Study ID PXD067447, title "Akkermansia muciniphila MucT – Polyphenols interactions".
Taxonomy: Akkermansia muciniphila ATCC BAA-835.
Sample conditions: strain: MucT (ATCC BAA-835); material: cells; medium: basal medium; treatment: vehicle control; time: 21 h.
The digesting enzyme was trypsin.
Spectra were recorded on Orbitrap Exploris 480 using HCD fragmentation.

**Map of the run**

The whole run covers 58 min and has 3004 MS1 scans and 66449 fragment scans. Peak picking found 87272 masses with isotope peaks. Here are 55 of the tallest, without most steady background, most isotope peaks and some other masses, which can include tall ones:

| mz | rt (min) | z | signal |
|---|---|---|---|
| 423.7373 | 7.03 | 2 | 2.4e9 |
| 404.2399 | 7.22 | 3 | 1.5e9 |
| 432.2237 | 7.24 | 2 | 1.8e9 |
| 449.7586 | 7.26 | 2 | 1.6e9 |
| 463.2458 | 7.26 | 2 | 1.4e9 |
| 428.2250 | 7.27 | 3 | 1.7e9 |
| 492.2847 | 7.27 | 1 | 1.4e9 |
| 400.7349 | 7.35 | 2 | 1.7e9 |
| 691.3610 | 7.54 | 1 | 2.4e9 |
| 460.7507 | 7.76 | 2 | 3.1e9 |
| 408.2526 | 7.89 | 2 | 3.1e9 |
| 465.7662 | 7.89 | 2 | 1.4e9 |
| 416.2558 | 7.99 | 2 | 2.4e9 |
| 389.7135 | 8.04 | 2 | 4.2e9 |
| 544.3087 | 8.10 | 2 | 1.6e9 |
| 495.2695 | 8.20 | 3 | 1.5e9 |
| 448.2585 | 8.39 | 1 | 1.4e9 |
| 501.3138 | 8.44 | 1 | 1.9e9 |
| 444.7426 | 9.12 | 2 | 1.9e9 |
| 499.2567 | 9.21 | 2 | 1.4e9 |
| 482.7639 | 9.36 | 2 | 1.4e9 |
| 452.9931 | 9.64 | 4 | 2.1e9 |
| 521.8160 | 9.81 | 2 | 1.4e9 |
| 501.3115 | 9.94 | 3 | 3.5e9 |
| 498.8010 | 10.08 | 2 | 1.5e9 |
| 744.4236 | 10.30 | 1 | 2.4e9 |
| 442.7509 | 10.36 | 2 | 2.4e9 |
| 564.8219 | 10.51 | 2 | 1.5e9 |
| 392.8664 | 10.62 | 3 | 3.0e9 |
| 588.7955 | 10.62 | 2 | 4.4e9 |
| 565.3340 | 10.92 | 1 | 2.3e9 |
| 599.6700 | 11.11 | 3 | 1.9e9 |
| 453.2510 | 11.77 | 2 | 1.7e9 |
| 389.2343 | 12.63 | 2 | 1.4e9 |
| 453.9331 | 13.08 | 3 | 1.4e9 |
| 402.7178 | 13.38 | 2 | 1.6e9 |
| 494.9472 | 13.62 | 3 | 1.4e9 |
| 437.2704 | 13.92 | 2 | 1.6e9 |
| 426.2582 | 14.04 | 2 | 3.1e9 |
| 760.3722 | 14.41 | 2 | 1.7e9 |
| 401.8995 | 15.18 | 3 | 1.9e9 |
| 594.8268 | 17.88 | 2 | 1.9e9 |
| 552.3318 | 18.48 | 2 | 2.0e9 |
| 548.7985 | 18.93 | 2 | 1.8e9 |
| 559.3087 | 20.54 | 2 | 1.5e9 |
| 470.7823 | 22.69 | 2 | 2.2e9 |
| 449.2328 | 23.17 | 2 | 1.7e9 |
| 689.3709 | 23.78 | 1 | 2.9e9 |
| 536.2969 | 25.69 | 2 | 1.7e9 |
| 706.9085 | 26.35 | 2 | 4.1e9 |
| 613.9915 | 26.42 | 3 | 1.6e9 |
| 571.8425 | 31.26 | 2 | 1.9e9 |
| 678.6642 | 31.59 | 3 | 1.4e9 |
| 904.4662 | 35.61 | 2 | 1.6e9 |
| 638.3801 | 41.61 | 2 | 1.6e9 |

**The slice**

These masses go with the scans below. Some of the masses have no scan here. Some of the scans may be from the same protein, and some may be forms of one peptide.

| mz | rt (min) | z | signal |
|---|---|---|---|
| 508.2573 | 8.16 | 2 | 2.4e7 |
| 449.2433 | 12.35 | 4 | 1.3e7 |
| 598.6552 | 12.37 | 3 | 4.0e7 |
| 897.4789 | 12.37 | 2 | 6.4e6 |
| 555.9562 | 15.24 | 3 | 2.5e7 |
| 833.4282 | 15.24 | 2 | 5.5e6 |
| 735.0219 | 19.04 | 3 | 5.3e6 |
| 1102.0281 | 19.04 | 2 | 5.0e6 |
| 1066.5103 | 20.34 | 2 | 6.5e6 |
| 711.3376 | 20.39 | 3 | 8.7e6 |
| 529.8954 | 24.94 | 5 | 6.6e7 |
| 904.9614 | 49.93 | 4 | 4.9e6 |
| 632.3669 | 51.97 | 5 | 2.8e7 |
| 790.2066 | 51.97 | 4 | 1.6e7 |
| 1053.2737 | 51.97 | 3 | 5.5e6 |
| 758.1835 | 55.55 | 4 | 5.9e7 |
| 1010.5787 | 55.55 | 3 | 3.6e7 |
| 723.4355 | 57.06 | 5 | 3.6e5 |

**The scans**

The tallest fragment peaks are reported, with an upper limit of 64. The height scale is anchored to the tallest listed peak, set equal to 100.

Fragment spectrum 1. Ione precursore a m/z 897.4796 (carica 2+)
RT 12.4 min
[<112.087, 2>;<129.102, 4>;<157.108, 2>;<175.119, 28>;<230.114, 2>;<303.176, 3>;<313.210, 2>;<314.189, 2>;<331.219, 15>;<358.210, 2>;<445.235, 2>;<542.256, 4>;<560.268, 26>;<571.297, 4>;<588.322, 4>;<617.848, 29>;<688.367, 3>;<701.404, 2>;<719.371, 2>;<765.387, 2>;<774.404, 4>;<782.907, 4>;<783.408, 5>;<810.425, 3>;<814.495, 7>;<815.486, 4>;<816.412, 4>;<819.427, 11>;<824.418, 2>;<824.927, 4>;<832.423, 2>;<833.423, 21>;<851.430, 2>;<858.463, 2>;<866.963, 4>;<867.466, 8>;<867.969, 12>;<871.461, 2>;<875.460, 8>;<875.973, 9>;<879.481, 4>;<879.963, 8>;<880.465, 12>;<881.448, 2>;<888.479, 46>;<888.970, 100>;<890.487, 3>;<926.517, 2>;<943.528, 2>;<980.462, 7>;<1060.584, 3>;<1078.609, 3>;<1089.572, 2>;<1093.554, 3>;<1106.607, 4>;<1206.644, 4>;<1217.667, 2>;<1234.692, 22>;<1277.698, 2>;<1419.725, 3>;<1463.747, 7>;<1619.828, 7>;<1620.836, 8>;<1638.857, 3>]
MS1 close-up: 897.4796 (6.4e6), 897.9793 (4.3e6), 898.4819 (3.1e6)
Ranking:
1. KTQSDKYELIAGERR (prob. 99%)
Source protein: ParB-like partition protein (Amuc_0133, B2ULT3)
Fragment ions: 175.12 y1; 331.22 y2; 588.32 y5; 701.40 y6; 814.50 y7; 943.53 y8; 1106.61 y9; 1234.69 y10; 617.85 y10++; 782.91 y13++; 833.42 y14++; 358.21 b3; 445.24 b4; 560.27 b5; 688.37 b6; 851.43 b7; 980.46 b8; 1093.55 b9; 1206.64 b10; 1277.70 b11; 1463.75 b13; 1619.83 b14; 810.43 b14++; 157.11 y1-H2O; 313.21 y2-H2O; 314.19 y2-NH3; 571.30 y5-NH3; 926.52 y8-NH3; 1089.57 y9-NH3; 1217.67 y10-NH3; 1419.73 y12-NH3; 774.40 y13-NH3++; 824.42 y14-H2O++; 824.93 y14-NH3++; 542.26 b5-H2O; 888.48 precursor-H2O++; 888.97 precursor-NH3++; 230.11 int TQ; 112.09 Imm-R-NH3; 783.41 y13++ isotope; 1620.84 b14 isotope

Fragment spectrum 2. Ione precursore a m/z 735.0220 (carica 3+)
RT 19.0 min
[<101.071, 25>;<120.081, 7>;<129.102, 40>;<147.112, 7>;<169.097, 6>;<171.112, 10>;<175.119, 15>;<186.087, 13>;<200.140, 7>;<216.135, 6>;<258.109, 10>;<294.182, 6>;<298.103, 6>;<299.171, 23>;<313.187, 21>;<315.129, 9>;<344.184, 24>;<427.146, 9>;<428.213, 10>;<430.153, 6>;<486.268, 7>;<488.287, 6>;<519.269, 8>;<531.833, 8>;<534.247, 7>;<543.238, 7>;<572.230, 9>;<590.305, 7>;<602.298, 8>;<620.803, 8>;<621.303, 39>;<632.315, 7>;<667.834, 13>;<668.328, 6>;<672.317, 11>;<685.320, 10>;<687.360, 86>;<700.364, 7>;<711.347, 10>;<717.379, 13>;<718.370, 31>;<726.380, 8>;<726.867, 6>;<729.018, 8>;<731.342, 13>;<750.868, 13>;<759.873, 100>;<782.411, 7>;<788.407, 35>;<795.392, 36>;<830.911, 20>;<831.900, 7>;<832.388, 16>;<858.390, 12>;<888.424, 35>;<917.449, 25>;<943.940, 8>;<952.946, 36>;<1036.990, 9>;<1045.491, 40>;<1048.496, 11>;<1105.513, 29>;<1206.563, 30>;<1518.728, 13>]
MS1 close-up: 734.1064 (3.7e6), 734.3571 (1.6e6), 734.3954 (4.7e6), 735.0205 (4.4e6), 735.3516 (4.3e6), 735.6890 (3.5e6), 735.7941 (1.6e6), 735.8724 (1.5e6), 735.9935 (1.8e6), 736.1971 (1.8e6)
Ranking:
1. IGQEDAAPSKTGMETPAC(+71.04)GLR (prob. 70%)
Source protein: NADH-quinone oxidoreductase subunit J (Amuc_1608, B2ULY4), if the peptide is right
Fragment ions: 175.12 y1; 519.27 y4; 590.31 y5; 687.36 y6; 344.18 y6++; 788.41 y7; 917.45 y8; 1048.50 y9; 1105.51 y10; 1206.56 y11; 667.83 y12++; 711.35 y13++; 1518.73 y14; 759.87 y14++; 795.39 y15++; 830.91 y16++; 888.42 y17++; 952.95 y18++; 1045.49 y20++; 171.11 b2; 299.17 b3; 428.21 b4; 543.24 b5; 685.32 b7; 750.87 y14-H2O++; 943.94 y18-H2O++; 729.02 precursor-H2O+++; 169.10 int AP; 186.09 int GQ; 216.14 int SK; 258.11 int QE; 313.19 int PSK; 315.13 int GQE; 602.30 int PSKTGM; 101.07 Imm-Q

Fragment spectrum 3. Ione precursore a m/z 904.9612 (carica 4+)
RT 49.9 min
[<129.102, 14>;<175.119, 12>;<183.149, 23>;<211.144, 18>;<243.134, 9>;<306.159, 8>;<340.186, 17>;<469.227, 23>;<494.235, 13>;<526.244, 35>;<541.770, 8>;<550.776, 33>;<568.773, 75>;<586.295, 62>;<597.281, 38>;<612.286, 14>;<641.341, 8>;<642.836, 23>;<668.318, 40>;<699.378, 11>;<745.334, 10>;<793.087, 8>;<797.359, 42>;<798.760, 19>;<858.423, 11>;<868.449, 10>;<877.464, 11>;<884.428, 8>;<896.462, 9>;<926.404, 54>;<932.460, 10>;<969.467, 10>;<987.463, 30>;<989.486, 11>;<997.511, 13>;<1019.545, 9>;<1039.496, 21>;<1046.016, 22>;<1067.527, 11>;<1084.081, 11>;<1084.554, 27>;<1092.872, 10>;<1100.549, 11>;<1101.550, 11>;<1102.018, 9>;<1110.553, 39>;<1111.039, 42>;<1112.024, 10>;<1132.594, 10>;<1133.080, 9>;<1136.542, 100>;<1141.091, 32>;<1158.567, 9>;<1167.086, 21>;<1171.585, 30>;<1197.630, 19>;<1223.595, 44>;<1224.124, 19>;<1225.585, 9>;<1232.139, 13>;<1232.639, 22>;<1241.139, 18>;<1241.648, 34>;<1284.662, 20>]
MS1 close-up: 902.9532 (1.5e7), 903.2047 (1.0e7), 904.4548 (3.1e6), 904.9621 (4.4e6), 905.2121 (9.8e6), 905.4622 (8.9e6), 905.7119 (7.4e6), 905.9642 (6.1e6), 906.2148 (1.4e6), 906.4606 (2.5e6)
Ranking:
1. EASDKDVLELALIENLQRENLSPLEEAAGYMR (prob. 99%)
Source protein: ParB-like partition protein (Amuc_0133, B2ULT3)
Fragment ions: 175.12 y1; 306.16 y2; 469.23 y3; 526.24 y4; 597.28 y5; 668.32 y6; 797.36 y7; 926.40 y8; 1039.50 y9; 1136.54 y10; 568.77 y10++; 612.29 y11++; 932.46 y16++; 1046.02 y18++; 1167.09 y20++; 745.33 b7; 858.42 b8; 987.46 b9; 494.24 b9++; 1100.55 b10; 550.78 b10++; 1171.59 b11; 586.30 b11++; 1284.66 b12; 642.84 b12++; 699.38 b13++; 877.46 b16++; 1019.55 b18++; 1141.09 b20++; 1197.63 b21++; 798.76 b21+++; 1241.14 b22++; 1102.02 y19-NH3++; 1158.57 y20-NH3++; 541.77 b10-H2O++; 868.45 b16-H2O++; 1232.14 b22-H2O++; 1232.64 b22-NH3++; 183.15 int PL-CO; 211.14 int PL; 243.13 int LE; 340.19 int PLE; 1101.55 b10 isotope; 1241.65 b22++ isotope

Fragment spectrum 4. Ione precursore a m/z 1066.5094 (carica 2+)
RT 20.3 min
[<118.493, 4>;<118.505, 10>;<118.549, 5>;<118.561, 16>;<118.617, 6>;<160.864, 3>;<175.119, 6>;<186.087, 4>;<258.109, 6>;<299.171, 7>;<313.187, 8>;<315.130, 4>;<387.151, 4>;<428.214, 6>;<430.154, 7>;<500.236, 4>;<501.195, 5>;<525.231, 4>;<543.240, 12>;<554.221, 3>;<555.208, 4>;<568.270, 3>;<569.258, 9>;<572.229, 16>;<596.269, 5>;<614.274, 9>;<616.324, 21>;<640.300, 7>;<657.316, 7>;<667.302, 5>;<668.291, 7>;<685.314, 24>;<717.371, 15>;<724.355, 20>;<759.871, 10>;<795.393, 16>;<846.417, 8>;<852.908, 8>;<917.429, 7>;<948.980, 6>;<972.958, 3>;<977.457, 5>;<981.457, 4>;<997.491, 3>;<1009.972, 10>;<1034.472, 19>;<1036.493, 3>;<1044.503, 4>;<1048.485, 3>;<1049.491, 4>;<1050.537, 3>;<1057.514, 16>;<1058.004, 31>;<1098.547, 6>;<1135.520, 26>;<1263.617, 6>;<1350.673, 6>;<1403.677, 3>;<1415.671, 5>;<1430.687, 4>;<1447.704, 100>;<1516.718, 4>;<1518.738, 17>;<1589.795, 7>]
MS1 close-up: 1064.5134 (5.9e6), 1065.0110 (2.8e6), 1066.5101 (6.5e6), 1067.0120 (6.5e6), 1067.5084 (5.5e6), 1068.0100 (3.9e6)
Ranking:
1. IGQEDAAPSKTGMETPACGLR (prob. 99%)
Source protein: NADH-quinone oxidoreductase subunit J (Amuc_1608, B2ULY4)
Fragment ions: 175.12 y1; 616.32 y6; 717.37 y7; 846.42 y8; 977.46 y9; 1034.47 y10; 1135.52 y11; 568.27 y11++; 1263.62 y12; 1350.67 y13; 1447.70 y14; 724.36 y14++; 1518.74 y15; 759.87 y15++; 1589.80 y16; 795.39 y16++; 852.91 y17++; 917.43 y18++; 981.46 y19++; 1009.97 y20++; 299.17 b3; 428.21 b4; 543.24 b5; 614.27 b6; 685.31 b7; 997.49 b10; 1098.55 b11; 1415.67 b14; 1516.72 b15; 1430.69 y14-NH3; 972.96 y19-NH3++; 525.23 b5-H2O; 596.27 b6-H2O; 667.30 b7-H2O; 668.29 b7-NH3; 657.32 a7; 1057.51 precursor-H2O++; 1058.00 precursor-NH3++; 186.09 int GQ; 258.11 int QE; 313.19 int PSK; 315.13 int GQE; 387.15 int EDAA; 430.15 int GQED

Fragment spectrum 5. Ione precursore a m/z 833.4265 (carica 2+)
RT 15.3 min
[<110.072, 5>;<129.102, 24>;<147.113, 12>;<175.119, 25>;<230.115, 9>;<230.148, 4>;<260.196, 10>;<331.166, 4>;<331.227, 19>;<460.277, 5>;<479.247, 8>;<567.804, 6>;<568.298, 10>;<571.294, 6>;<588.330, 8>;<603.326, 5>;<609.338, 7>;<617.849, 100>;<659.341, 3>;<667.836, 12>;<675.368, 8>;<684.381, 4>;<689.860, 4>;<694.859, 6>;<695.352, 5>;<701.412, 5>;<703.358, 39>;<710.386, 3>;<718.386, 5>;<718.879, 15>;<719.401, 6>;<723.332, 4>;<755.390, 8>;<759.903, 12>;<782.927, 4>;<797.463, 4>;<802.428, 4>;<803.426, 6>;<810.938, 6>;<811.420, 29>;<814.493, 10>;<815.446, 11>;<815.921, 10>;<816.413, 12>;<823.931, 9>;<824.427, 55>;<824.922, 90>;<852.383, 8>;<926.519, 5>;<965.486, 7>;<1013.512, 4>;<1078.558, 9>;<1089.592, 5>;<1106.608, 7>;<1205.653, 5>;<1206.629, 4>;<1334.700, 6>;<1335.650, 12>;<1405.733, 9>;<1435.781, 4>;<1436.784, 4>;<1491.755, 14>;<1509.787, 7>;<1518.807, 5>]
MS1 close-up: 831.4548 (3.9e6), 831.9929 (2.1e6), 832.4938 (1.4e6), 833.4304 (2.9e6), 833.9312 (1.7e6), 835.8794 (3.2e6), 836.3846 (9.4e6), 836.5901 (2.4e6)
Against scan 1, this peptide measures about 128.11 Da lighter. The peaks in common include scan 1's y1, y2, y5, y6, y7, y9 and y10++. Moved by the same mass: that scan's b7 to 723.33 (b6 here), b10 to 1078.56 (b9 here), b13 to 1335.65 (b12 here).
Ranking:
1. TQSDKYELIAGERR (prob. 90%)
Source protein: ParB-like partition protein (Amuc_0133, B2ULT3)
Fragment ions: 175.12 y1; 331.23 y2; 588.33 y5; 701.41 y6; 814.49 y7; 1106.61 y9; 617.85 y10++; 675.37 y11++; 1436.78 y12; 718.88 y12++; 782.93 y13++; 230.12 b2; 723.33 b6; 852.38 b7; 1078.56 b9; 1206.63 b11; 1335.65 b12; 1491.76 b13; 571.29 y5-NH3; 684.38 y6-NH3; 797.46 y7-NH3; 926.52 y8-NH3; 1089.59 y9-NH3; 609.34 y10-NH3++; 824.43 precursor-H2O++; 824.92 precursor-NH3++; 331.17 int SDK

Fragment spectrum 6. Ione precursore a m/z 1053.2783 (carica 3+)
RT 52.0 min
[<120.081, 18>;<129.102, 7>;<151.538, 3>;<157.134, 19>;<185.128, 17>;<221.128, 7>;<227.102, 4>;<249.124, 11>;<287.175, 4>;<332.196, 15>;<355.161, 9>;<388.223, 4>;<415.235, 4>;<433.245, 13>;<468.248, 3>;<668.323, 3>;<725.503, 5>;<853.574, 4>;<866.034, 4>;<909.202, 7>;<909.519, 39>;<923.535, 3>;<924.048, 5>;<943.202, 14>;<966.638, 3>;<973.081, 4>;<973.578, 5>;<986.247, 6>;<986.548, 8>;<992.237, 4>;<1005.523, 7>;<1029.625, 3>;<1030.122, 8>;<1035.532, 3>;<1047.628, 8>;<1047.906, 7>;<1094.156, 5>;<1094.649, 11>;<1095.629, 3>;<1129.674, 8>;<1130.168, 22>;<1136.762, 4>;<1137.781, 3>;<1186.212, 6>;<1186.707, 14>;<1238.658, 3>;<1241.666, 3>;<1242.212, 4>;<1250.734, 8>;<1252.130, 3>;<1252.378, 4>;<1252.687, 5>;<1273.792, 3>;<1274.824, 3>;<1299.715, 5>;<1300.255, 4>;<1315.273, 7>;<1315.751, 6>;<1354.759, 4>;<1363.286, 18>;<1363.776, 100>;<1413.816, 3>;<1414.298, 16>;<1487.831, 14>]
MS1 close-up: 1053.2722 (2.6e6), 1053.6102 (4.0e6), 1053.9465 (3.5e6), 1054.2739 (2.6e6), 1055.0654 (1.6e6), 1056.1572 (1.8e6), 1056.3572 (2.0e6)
Ranking:
1. AIFTPEQLAELVDSIKEHGIIQPLIVRK (prob. 90%)
Source protein: ParB-like partition protein (Amuc_0133, B2ULT3)
Fragment ions: 725.50 y6; 853.57 y7; 966.64 y8; 1136.76 y10; 1273.79 y11; 866.03 y15++; 923.54 y16++; 973.08 y17++; 1029.63 y18++; 1094.16 y19++; 1129.67 y20++; 1186.21 y21++; 1363.29 y24++; 1413.82 y25++; 185.13 b2; 332.20 b3; 433.25 b4; 129.10 y1-H2O; 1354.76 y24-NH3++; 415.24 b4-H2O; 157.13 a2; 355.16 int PEQ; 468.25 int PEQL; 668.32 int PEQLAE; 120.08 Imm-F; 973.58 y17++ isotope; 1094.65 y19++ isotope; 1186.71 y21++ isotope

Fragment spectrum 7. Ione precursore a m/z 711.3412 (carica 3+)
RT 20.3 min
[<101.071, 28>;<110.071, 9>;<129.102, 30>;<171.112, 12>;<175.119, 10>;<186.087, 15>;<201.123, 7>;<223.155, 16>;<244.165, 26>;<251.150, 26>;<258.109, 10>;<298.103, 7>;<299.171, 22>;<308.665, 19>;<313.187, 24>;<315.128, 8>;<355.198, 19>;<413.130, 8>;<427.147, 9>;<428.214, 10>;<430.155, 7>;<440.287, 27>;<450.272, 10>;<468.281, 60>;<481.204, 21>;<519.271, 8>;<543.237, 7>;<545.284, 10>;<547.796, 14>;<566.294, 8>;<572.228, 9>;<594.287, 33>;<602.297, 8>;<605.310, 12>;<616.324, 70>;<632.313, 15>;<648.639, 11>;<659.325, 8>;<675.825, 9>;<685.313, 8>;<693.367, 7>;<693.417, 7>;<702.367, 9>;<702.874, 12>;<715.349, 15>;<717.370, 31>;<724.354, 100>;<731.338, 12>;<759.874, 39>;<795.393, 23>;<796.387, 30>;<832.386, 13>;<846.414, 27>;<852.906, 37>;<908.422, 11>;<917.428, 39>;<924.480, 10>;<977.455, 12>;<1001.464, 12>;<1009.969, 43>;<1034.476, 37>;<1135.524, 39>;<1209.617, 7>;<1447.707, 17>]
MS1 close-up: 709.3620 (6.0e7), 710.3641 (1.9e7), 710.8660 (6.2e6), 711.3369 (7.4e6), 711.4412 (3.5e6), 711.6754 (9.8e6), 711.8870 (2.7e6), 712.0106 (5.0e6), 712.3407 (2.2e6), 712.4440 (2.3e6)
Same neutral mass as scan 4, in a different charge state and at about the same time. The peaks in common include scan 4's y11, y14, y14++, y15++, y16++, y17++, y18++ and y20++.
Ranking:
1. IGQEDAAPSKTGMETPACGLR (prob. 99%)
Source protein: NADH-quinone oxidoreductase subunit J (Amuc_1608, B2ULY4)
Fragment ions: 175.12 y1; 519.27 y5; 616.32 y6; 308.67 y6++; 717.37 y7; 846.41 y8; 977.46 y9; 1034.48 y10; 1135.52 y11; 632.31 y12++; 675.83 y13++; 1447.71 y14; 724.35 y14++; 759.87 y15++; 795.39 y16++; 852.91 y17++; 917.43 y18++; 1009.97 y20++; 171.11 b2; 299.17 b3; 428.21 b4; 543.24 b5; 685.31 b7; 715.35 y14-H2O++; 908.42 y18-H2O++; 186.09 int GQ; 258.11 int QE; 313.19 int PSK; 315.13 int GQE; 430.16 int GQED; 602.30 int PSKTGM; 101.07 Imm-Q
Likely interfering peptide: LVDGLKHNPWSR/2 at m/z 711.39, with 545.28 y4; 659.33 y5; 796.39 y6; 924.48 y7; 1209.62 y10

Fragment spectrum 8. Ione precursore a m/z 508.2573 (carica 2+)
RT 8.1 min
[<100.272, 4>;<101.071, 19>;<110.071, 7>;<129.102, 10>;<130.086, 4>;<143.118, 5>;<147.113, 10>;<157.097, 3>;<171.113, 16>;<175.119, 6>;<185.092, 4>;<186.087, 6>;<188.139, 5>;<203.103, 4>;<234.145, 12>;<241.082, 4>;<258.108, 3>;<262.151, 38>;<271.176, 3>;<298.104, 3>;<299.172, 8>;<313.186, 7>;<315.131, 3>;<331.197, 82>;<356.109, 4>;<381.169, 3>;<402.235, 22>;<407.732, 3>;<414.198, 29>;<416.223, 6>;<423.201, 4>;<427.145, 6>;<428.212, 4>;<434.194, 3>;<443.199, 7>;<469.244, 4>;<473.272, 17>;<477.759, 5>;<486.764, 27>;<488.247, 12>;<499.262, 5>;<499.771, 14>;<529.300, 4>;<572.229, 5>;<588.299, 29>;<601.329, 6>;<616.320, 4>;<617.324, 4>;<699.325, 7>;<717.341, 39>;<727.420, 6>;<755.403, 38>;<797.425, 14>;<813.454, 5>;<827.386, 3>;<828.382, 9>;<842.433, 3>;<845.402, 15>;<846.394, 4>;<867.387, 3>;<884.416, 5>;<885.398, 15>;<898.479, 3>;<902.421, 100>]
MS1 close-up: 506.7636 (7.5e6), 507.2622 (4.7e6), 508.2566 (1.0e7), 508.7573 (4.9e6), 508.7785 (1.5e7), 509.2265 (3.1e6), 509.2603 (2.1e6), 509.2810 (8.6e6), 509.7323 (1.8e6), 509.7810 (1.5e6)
Compared with scan 7, this peptide measures about 1116.50 Da lighter. Shared peaks include scan 7's b2, b3 and b4. Shifted by that mass: scan 7's y14 to 331.20 (y3 here).
Ranking:
1. IGQEDAAPSK (prob. 99%)
Source protein: NADH-quinone oxidoreductase subunit J (Amuc_1608, B2ULY4)
Fragment ions: 147.11 y1; 234.15 y2; 331.20 y3; 402.24 y4; 473.27 y5; 588.30 y6; 717.34 y7; 845.40 y8; 423.20 y8++; 902.42 y9; 171.11 b2; 299.17 b3; 428.21 b4; 129.10 y1-H2O; 130.09 y1-NH3; 313.19 y3-H2O; 699.33 y7-H2O; 827.39 y8-H2O; 414.20 y8-H2O++; 884.42 y9-H2O; 885.40 y9-NH3; 443.20 y9-NH3++; 143.12 a2; 271.18 a3; 157.10 int PS-CO; 185.09 int PS; 186.09 int GQ; 258.11 int QE; 315.13 int GQE; 101.07 Imm-Q
Likely interfering peptide: TTGRIPESR/2 at m/z 508.78, with 175.12 y1; 203.10 b2; 262.15 y2; 416.22 b4; 488.25 y4; 601.33 y5; 755.40 b7; 842.43 b8

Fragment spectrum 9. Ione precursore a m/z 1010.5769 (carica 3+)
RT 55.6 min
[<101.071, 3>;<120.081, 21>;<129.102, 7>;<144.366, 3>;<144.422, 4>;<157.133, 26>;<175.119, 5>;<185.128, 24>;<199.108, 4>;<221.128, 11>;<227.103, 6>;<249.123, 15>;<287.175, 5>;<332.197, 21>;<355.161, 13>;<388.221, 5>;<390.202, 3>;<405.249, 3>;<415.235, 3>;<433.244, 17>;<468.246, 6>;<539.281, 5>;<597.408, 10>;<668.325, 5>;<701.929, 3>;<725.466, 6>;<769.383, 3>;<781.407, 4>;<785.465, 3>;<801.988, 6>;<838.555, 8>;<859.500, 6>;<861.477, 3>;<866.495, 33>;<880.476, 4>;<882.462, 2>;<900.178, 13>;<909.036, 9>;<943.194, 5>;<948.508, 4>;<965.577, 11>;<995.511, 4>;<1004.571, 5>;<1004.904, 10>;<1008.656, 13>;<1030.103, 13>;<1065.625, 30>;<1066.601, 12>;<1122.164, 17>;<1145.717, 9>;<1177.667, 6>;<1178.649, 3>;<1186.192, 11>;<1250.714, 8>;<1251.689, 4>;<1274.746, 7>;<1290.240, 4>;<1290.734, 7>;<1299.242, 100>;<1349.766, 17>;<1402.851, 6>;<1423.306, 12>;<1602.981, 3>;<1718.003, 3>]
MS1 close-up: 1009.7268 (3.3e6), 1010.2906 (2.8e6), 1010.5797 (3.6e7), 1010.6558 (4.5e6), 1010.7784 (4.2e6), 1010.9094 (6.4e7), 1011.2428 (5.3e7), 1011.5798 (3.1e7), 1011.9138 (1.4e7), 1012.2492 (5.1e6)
Compared with scan 6, the neutral mass is about 128.10 Da lighter. The peaks in common include scan 6's b2, b3 and b4. Shifted by that mass, divided by the ion's charge: scan 6's y6 to 597.41 (y5 here), y7 to 725.47 (y6 here), y10 to 1008.66 (y9 here), y15++ to 801.99 (y14++ here), y16++ to 859.50 (y15++ here).
Ranking:
1. AIFTPEQLAELVDSIKEHGIIQPLIVR (prob. 99%)
Source protein: ParB-like partition protein (Amuc_0133, B2ULT3)
Fragment ions: 175.12 y1; 597.41 y5; 725.47 y6; 838.56 y7; 1008.66 y9; 1145.72 y10; 1274.75 y11; 1402.85 y12; 701.93 y12++; 1602.98 y14; 801.99 y14++; 1718.00 y15; 859.50 y15++; 909.04 y16++; 965.58 y17++; 1030.10 y18++; 1065.63 y19++; 1122.16 y20++; 1186.19 y21++; 1250.71 y22++; 1299.24 y23++; 1349.77 y24++; 900.18 y24+++; 1423.31 y25++; 185.13 b2; 332.20 b3; 433.24 b4; 1177.67 y21-NH3++; 1290.24 y23-H2O++; 1290.73 y23-NH3++; 415.24 b4-H2O; 769.38 b7-H2O; 882.46 b8-H2O; 157.13 a2; 405.25 a4; 1004.57 precursor-H2O+++; 1004.90 precursor-NH3+++; 199.11 int TP; 221.13 int FT-CO; 227.10 int PE; 249.12 int FT; 355.16 int PEQ; 468.25 int PEQL; 539.28 int PEQLA; 668.33 int PEQLAE; 101.07 Imm-Q; 120.08 Imm-F

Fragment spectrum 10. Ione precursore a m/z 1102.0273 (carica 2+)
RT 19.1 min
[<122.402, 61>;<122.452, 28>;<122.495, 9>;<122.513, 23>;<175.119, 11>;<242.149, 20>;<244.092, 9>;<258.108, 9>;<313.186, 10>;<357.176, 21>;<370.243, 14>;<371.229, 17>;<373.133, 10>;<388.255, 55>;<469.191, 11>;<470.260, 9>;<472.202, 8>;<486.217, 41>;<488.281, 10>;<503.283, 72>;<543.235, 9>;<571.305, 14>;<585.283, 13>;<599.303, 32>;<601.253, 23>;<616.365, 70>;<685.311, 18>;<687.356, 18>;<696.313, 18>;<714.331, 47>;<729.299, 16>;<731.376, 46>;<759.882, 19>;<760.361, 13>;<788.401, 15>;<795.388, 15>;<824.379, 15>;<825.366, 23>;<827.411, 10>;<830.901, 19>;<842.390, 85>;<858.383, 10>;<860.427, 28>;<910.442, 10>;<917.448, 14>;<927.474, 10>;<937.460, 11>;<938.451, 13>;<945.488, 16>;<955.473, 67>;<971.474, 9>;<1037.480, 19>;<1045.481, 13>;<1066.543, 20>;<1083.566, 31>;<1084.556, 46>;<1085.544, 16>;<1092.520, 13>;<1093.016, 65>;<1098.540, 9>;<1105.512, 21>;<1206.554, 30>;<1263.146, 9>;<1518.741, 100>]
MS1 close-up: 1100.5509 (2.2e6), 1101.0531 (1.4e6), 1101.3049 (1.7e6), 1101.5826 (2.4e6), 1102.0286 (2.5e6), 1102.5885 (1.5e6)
Compared with scan 4, the neutral mass is about 71.04 Da heavier. Shared peaks include scan 4's b5, b7, b11 and y1. Shifted by that mass: that scan's y6 to 687.36, y7 to 788.40, y8 to 917.45, y10 to 1105.51, y11 to 1206.55.
Ranking:
1. IGQEDAAPSKTGMETPAC(+71.04)GLR (prob. 70%)
Source protein: NADH-quinone oxidoreductase subunit J (Amuc_1608, B2ULY4), if the peptide is right
Fragment ions: 175.12 y1; 687.36 y6; 788.40 y7; 917.45 y8; 1105.51 y10; 1206.55 y11; 1518.74 y14; 759.88 y14++; 795.39 y15++; 830.90 y16++; 1045.48 y20++; 543.24 b5; 685.31 b7; 1098.54 b11; 1093.02 precursor-H2O++; 258.11 int DAA; 313.19 int PSK; 373.13 int QED

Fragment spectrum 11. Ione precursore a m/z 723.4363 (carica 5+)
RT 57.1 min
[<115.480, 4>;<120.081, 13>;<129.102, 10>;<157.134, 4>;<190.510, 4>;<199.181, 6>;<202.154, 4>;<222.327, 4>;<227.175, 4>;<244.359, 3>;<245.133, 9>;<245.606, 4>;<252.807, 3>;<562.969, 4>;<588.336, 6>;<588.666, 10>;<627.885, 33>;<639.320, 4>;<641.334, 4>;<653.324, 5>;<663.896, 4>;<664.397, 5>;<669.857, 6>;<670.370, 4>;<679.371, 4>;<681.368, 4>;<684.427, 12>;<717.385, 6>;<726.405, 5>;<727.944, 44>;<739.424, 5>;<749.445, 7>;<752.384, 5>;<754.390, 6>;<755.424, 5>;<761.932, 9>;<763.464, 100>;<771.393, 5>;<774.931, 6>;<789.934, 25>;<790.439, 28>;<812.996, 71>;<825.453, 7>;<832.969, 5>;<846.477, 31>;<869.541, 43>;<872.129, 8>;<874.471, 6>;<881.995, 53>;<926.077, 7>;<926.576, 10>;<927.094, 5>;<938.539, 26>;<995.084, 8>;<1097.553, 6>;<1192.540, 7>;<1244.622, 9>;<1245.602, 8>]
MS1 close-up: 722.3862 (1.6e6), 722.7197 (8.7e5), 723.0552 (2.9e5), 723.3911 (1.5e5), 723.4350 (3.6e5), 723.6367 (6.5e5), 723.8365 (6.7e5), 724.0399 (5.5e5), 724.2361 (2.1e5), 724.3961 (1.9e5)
Ranking:
1. TLFDKYNRSLVIAGLALLVASIGVVVLSRRPSGK (prob. 90%)
Source protein: NADH-quinone oxidoreductase subunit J (Amuc_1608, B2ULY4)
Fragment ions: 627.89 y12++; 684.43 y13++; 727.94 y14++; 763.46 y15++; 813.00 y16++; 869.54 y17++; 926.08 y18++; 789.93 b14++; 846.48 b15++; 882.00 b16++; 588.34 b16+++; 938.54 b17++; 995.08 b18++; 749.45 b21+++; 129.10 y1-H2O; 717.39 b12-NH3++; 199.18 int LL-CO; 227.18 int LL; 120.08 Imm-F; 588.67 b16+++ isotope; 790.44 b14++ isotope; 926.58 y18++ isotope

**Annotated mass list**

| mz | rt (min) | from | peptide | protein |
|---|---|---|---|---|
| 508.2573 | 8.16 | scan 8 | IGQEDAAPSK | NADH-quinone oxidoreductase subunit J (B2ULY4) |
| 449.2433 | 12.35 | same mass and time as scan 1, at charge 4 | KTQSDKYELIAGERR | ParB-like partition protein (B2ULT3) |
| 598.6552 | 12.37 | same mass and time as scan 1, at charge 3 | KTQSDKYELIAGERR | ParB-like partition protein (B2ULT3) |
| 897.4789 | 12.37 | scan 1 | KTQSDKYELIAGERR | ParB-like partition protein (B2ULT3) |
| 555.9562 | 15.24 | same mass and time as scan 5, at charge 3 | TQSDKYELIAGERR | ParB-like partition protein (B2ULT3) |
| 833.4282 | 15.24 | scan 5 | TQSDKYELIAGERR | ParB-like partition protein (B2ULT3) |
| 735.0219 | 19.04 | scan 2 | IGQEDAAPSKTGMETPAC(+71.04)GLR (uncertain) | NADH-quinone oxidoreductase subunit J (B2ULY4), if the peptide is right |
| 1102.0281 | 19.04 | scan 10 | IGQEDAAPSKTGMETPAC(+71.04)GLR (uncertain) | NADH-quinone oxidoreductase subunit J (B2ULY4), if the peptide is right |
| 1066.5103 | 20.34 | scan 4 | IGQEDAAPSKTGMETPACGLR | NADH-quinone oxidoreductase subunit J (B2ULY4) |
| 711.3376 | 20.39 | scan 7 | IGQEDAAPSKTGMETPACGLR | NADH-quinone oxidoreductase subunit J (B2ULY4) |
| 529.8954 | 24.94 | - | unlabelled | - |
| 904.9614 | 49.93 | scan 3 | EASDKDVLELALIENLQRENLSPLEEAAGYMR | ParB-like partition protein (B2ULT3) |
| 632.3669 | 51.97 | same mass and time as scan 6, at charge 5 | AIFTPEQLAELVDSIKEHGIIQPLIVRK | ParB-like partition protein (B2ULT3) |
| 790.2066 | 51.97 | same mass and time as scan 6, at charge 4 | AIFTPEQLAELVDSIKEHGIIQPLIVRK | ParB-like partition protein (B2ULT3) |
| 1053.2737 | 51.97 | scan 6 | AIFTPEQLAELVDSIKEHGIIQPLIVRK | ParB-like partition protein (B2ULT3) |
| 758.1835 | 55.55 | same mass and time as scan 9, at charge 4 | AIFTPEQLAELVDSIKEHGIIQPLIVR | ParB-like partition protein (B2ULT3) |
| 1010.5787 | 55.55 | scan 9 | AIFTPEQLAELVDSIKEHGIIQPLIVR | ParB-like partition protein (B2ULT3) |
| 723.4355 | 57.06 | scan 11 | TLFDKYNRSLVIAGLALLVASIGVVVLSRRPSGK | NADH-quinone oxidoreductase subunit J (B2ULY4) |

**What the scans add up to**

- Scans 1, 3, 5, 6 and 9: 5 peptides of ParB-like partition protein (Amuc_0133, B2ULT3). These scans cover residues 49-90 and 108-139 of its 294 residues.
- Scans 4, 7, 8 and 11: 3 peptides of NADH-quinone oxidoreductase subunit J (Amuc_1608, B2ULY4). These scans cover residues 138-158 and 203-236 of its 236 residues. Scans 2 and 10 may belong here too.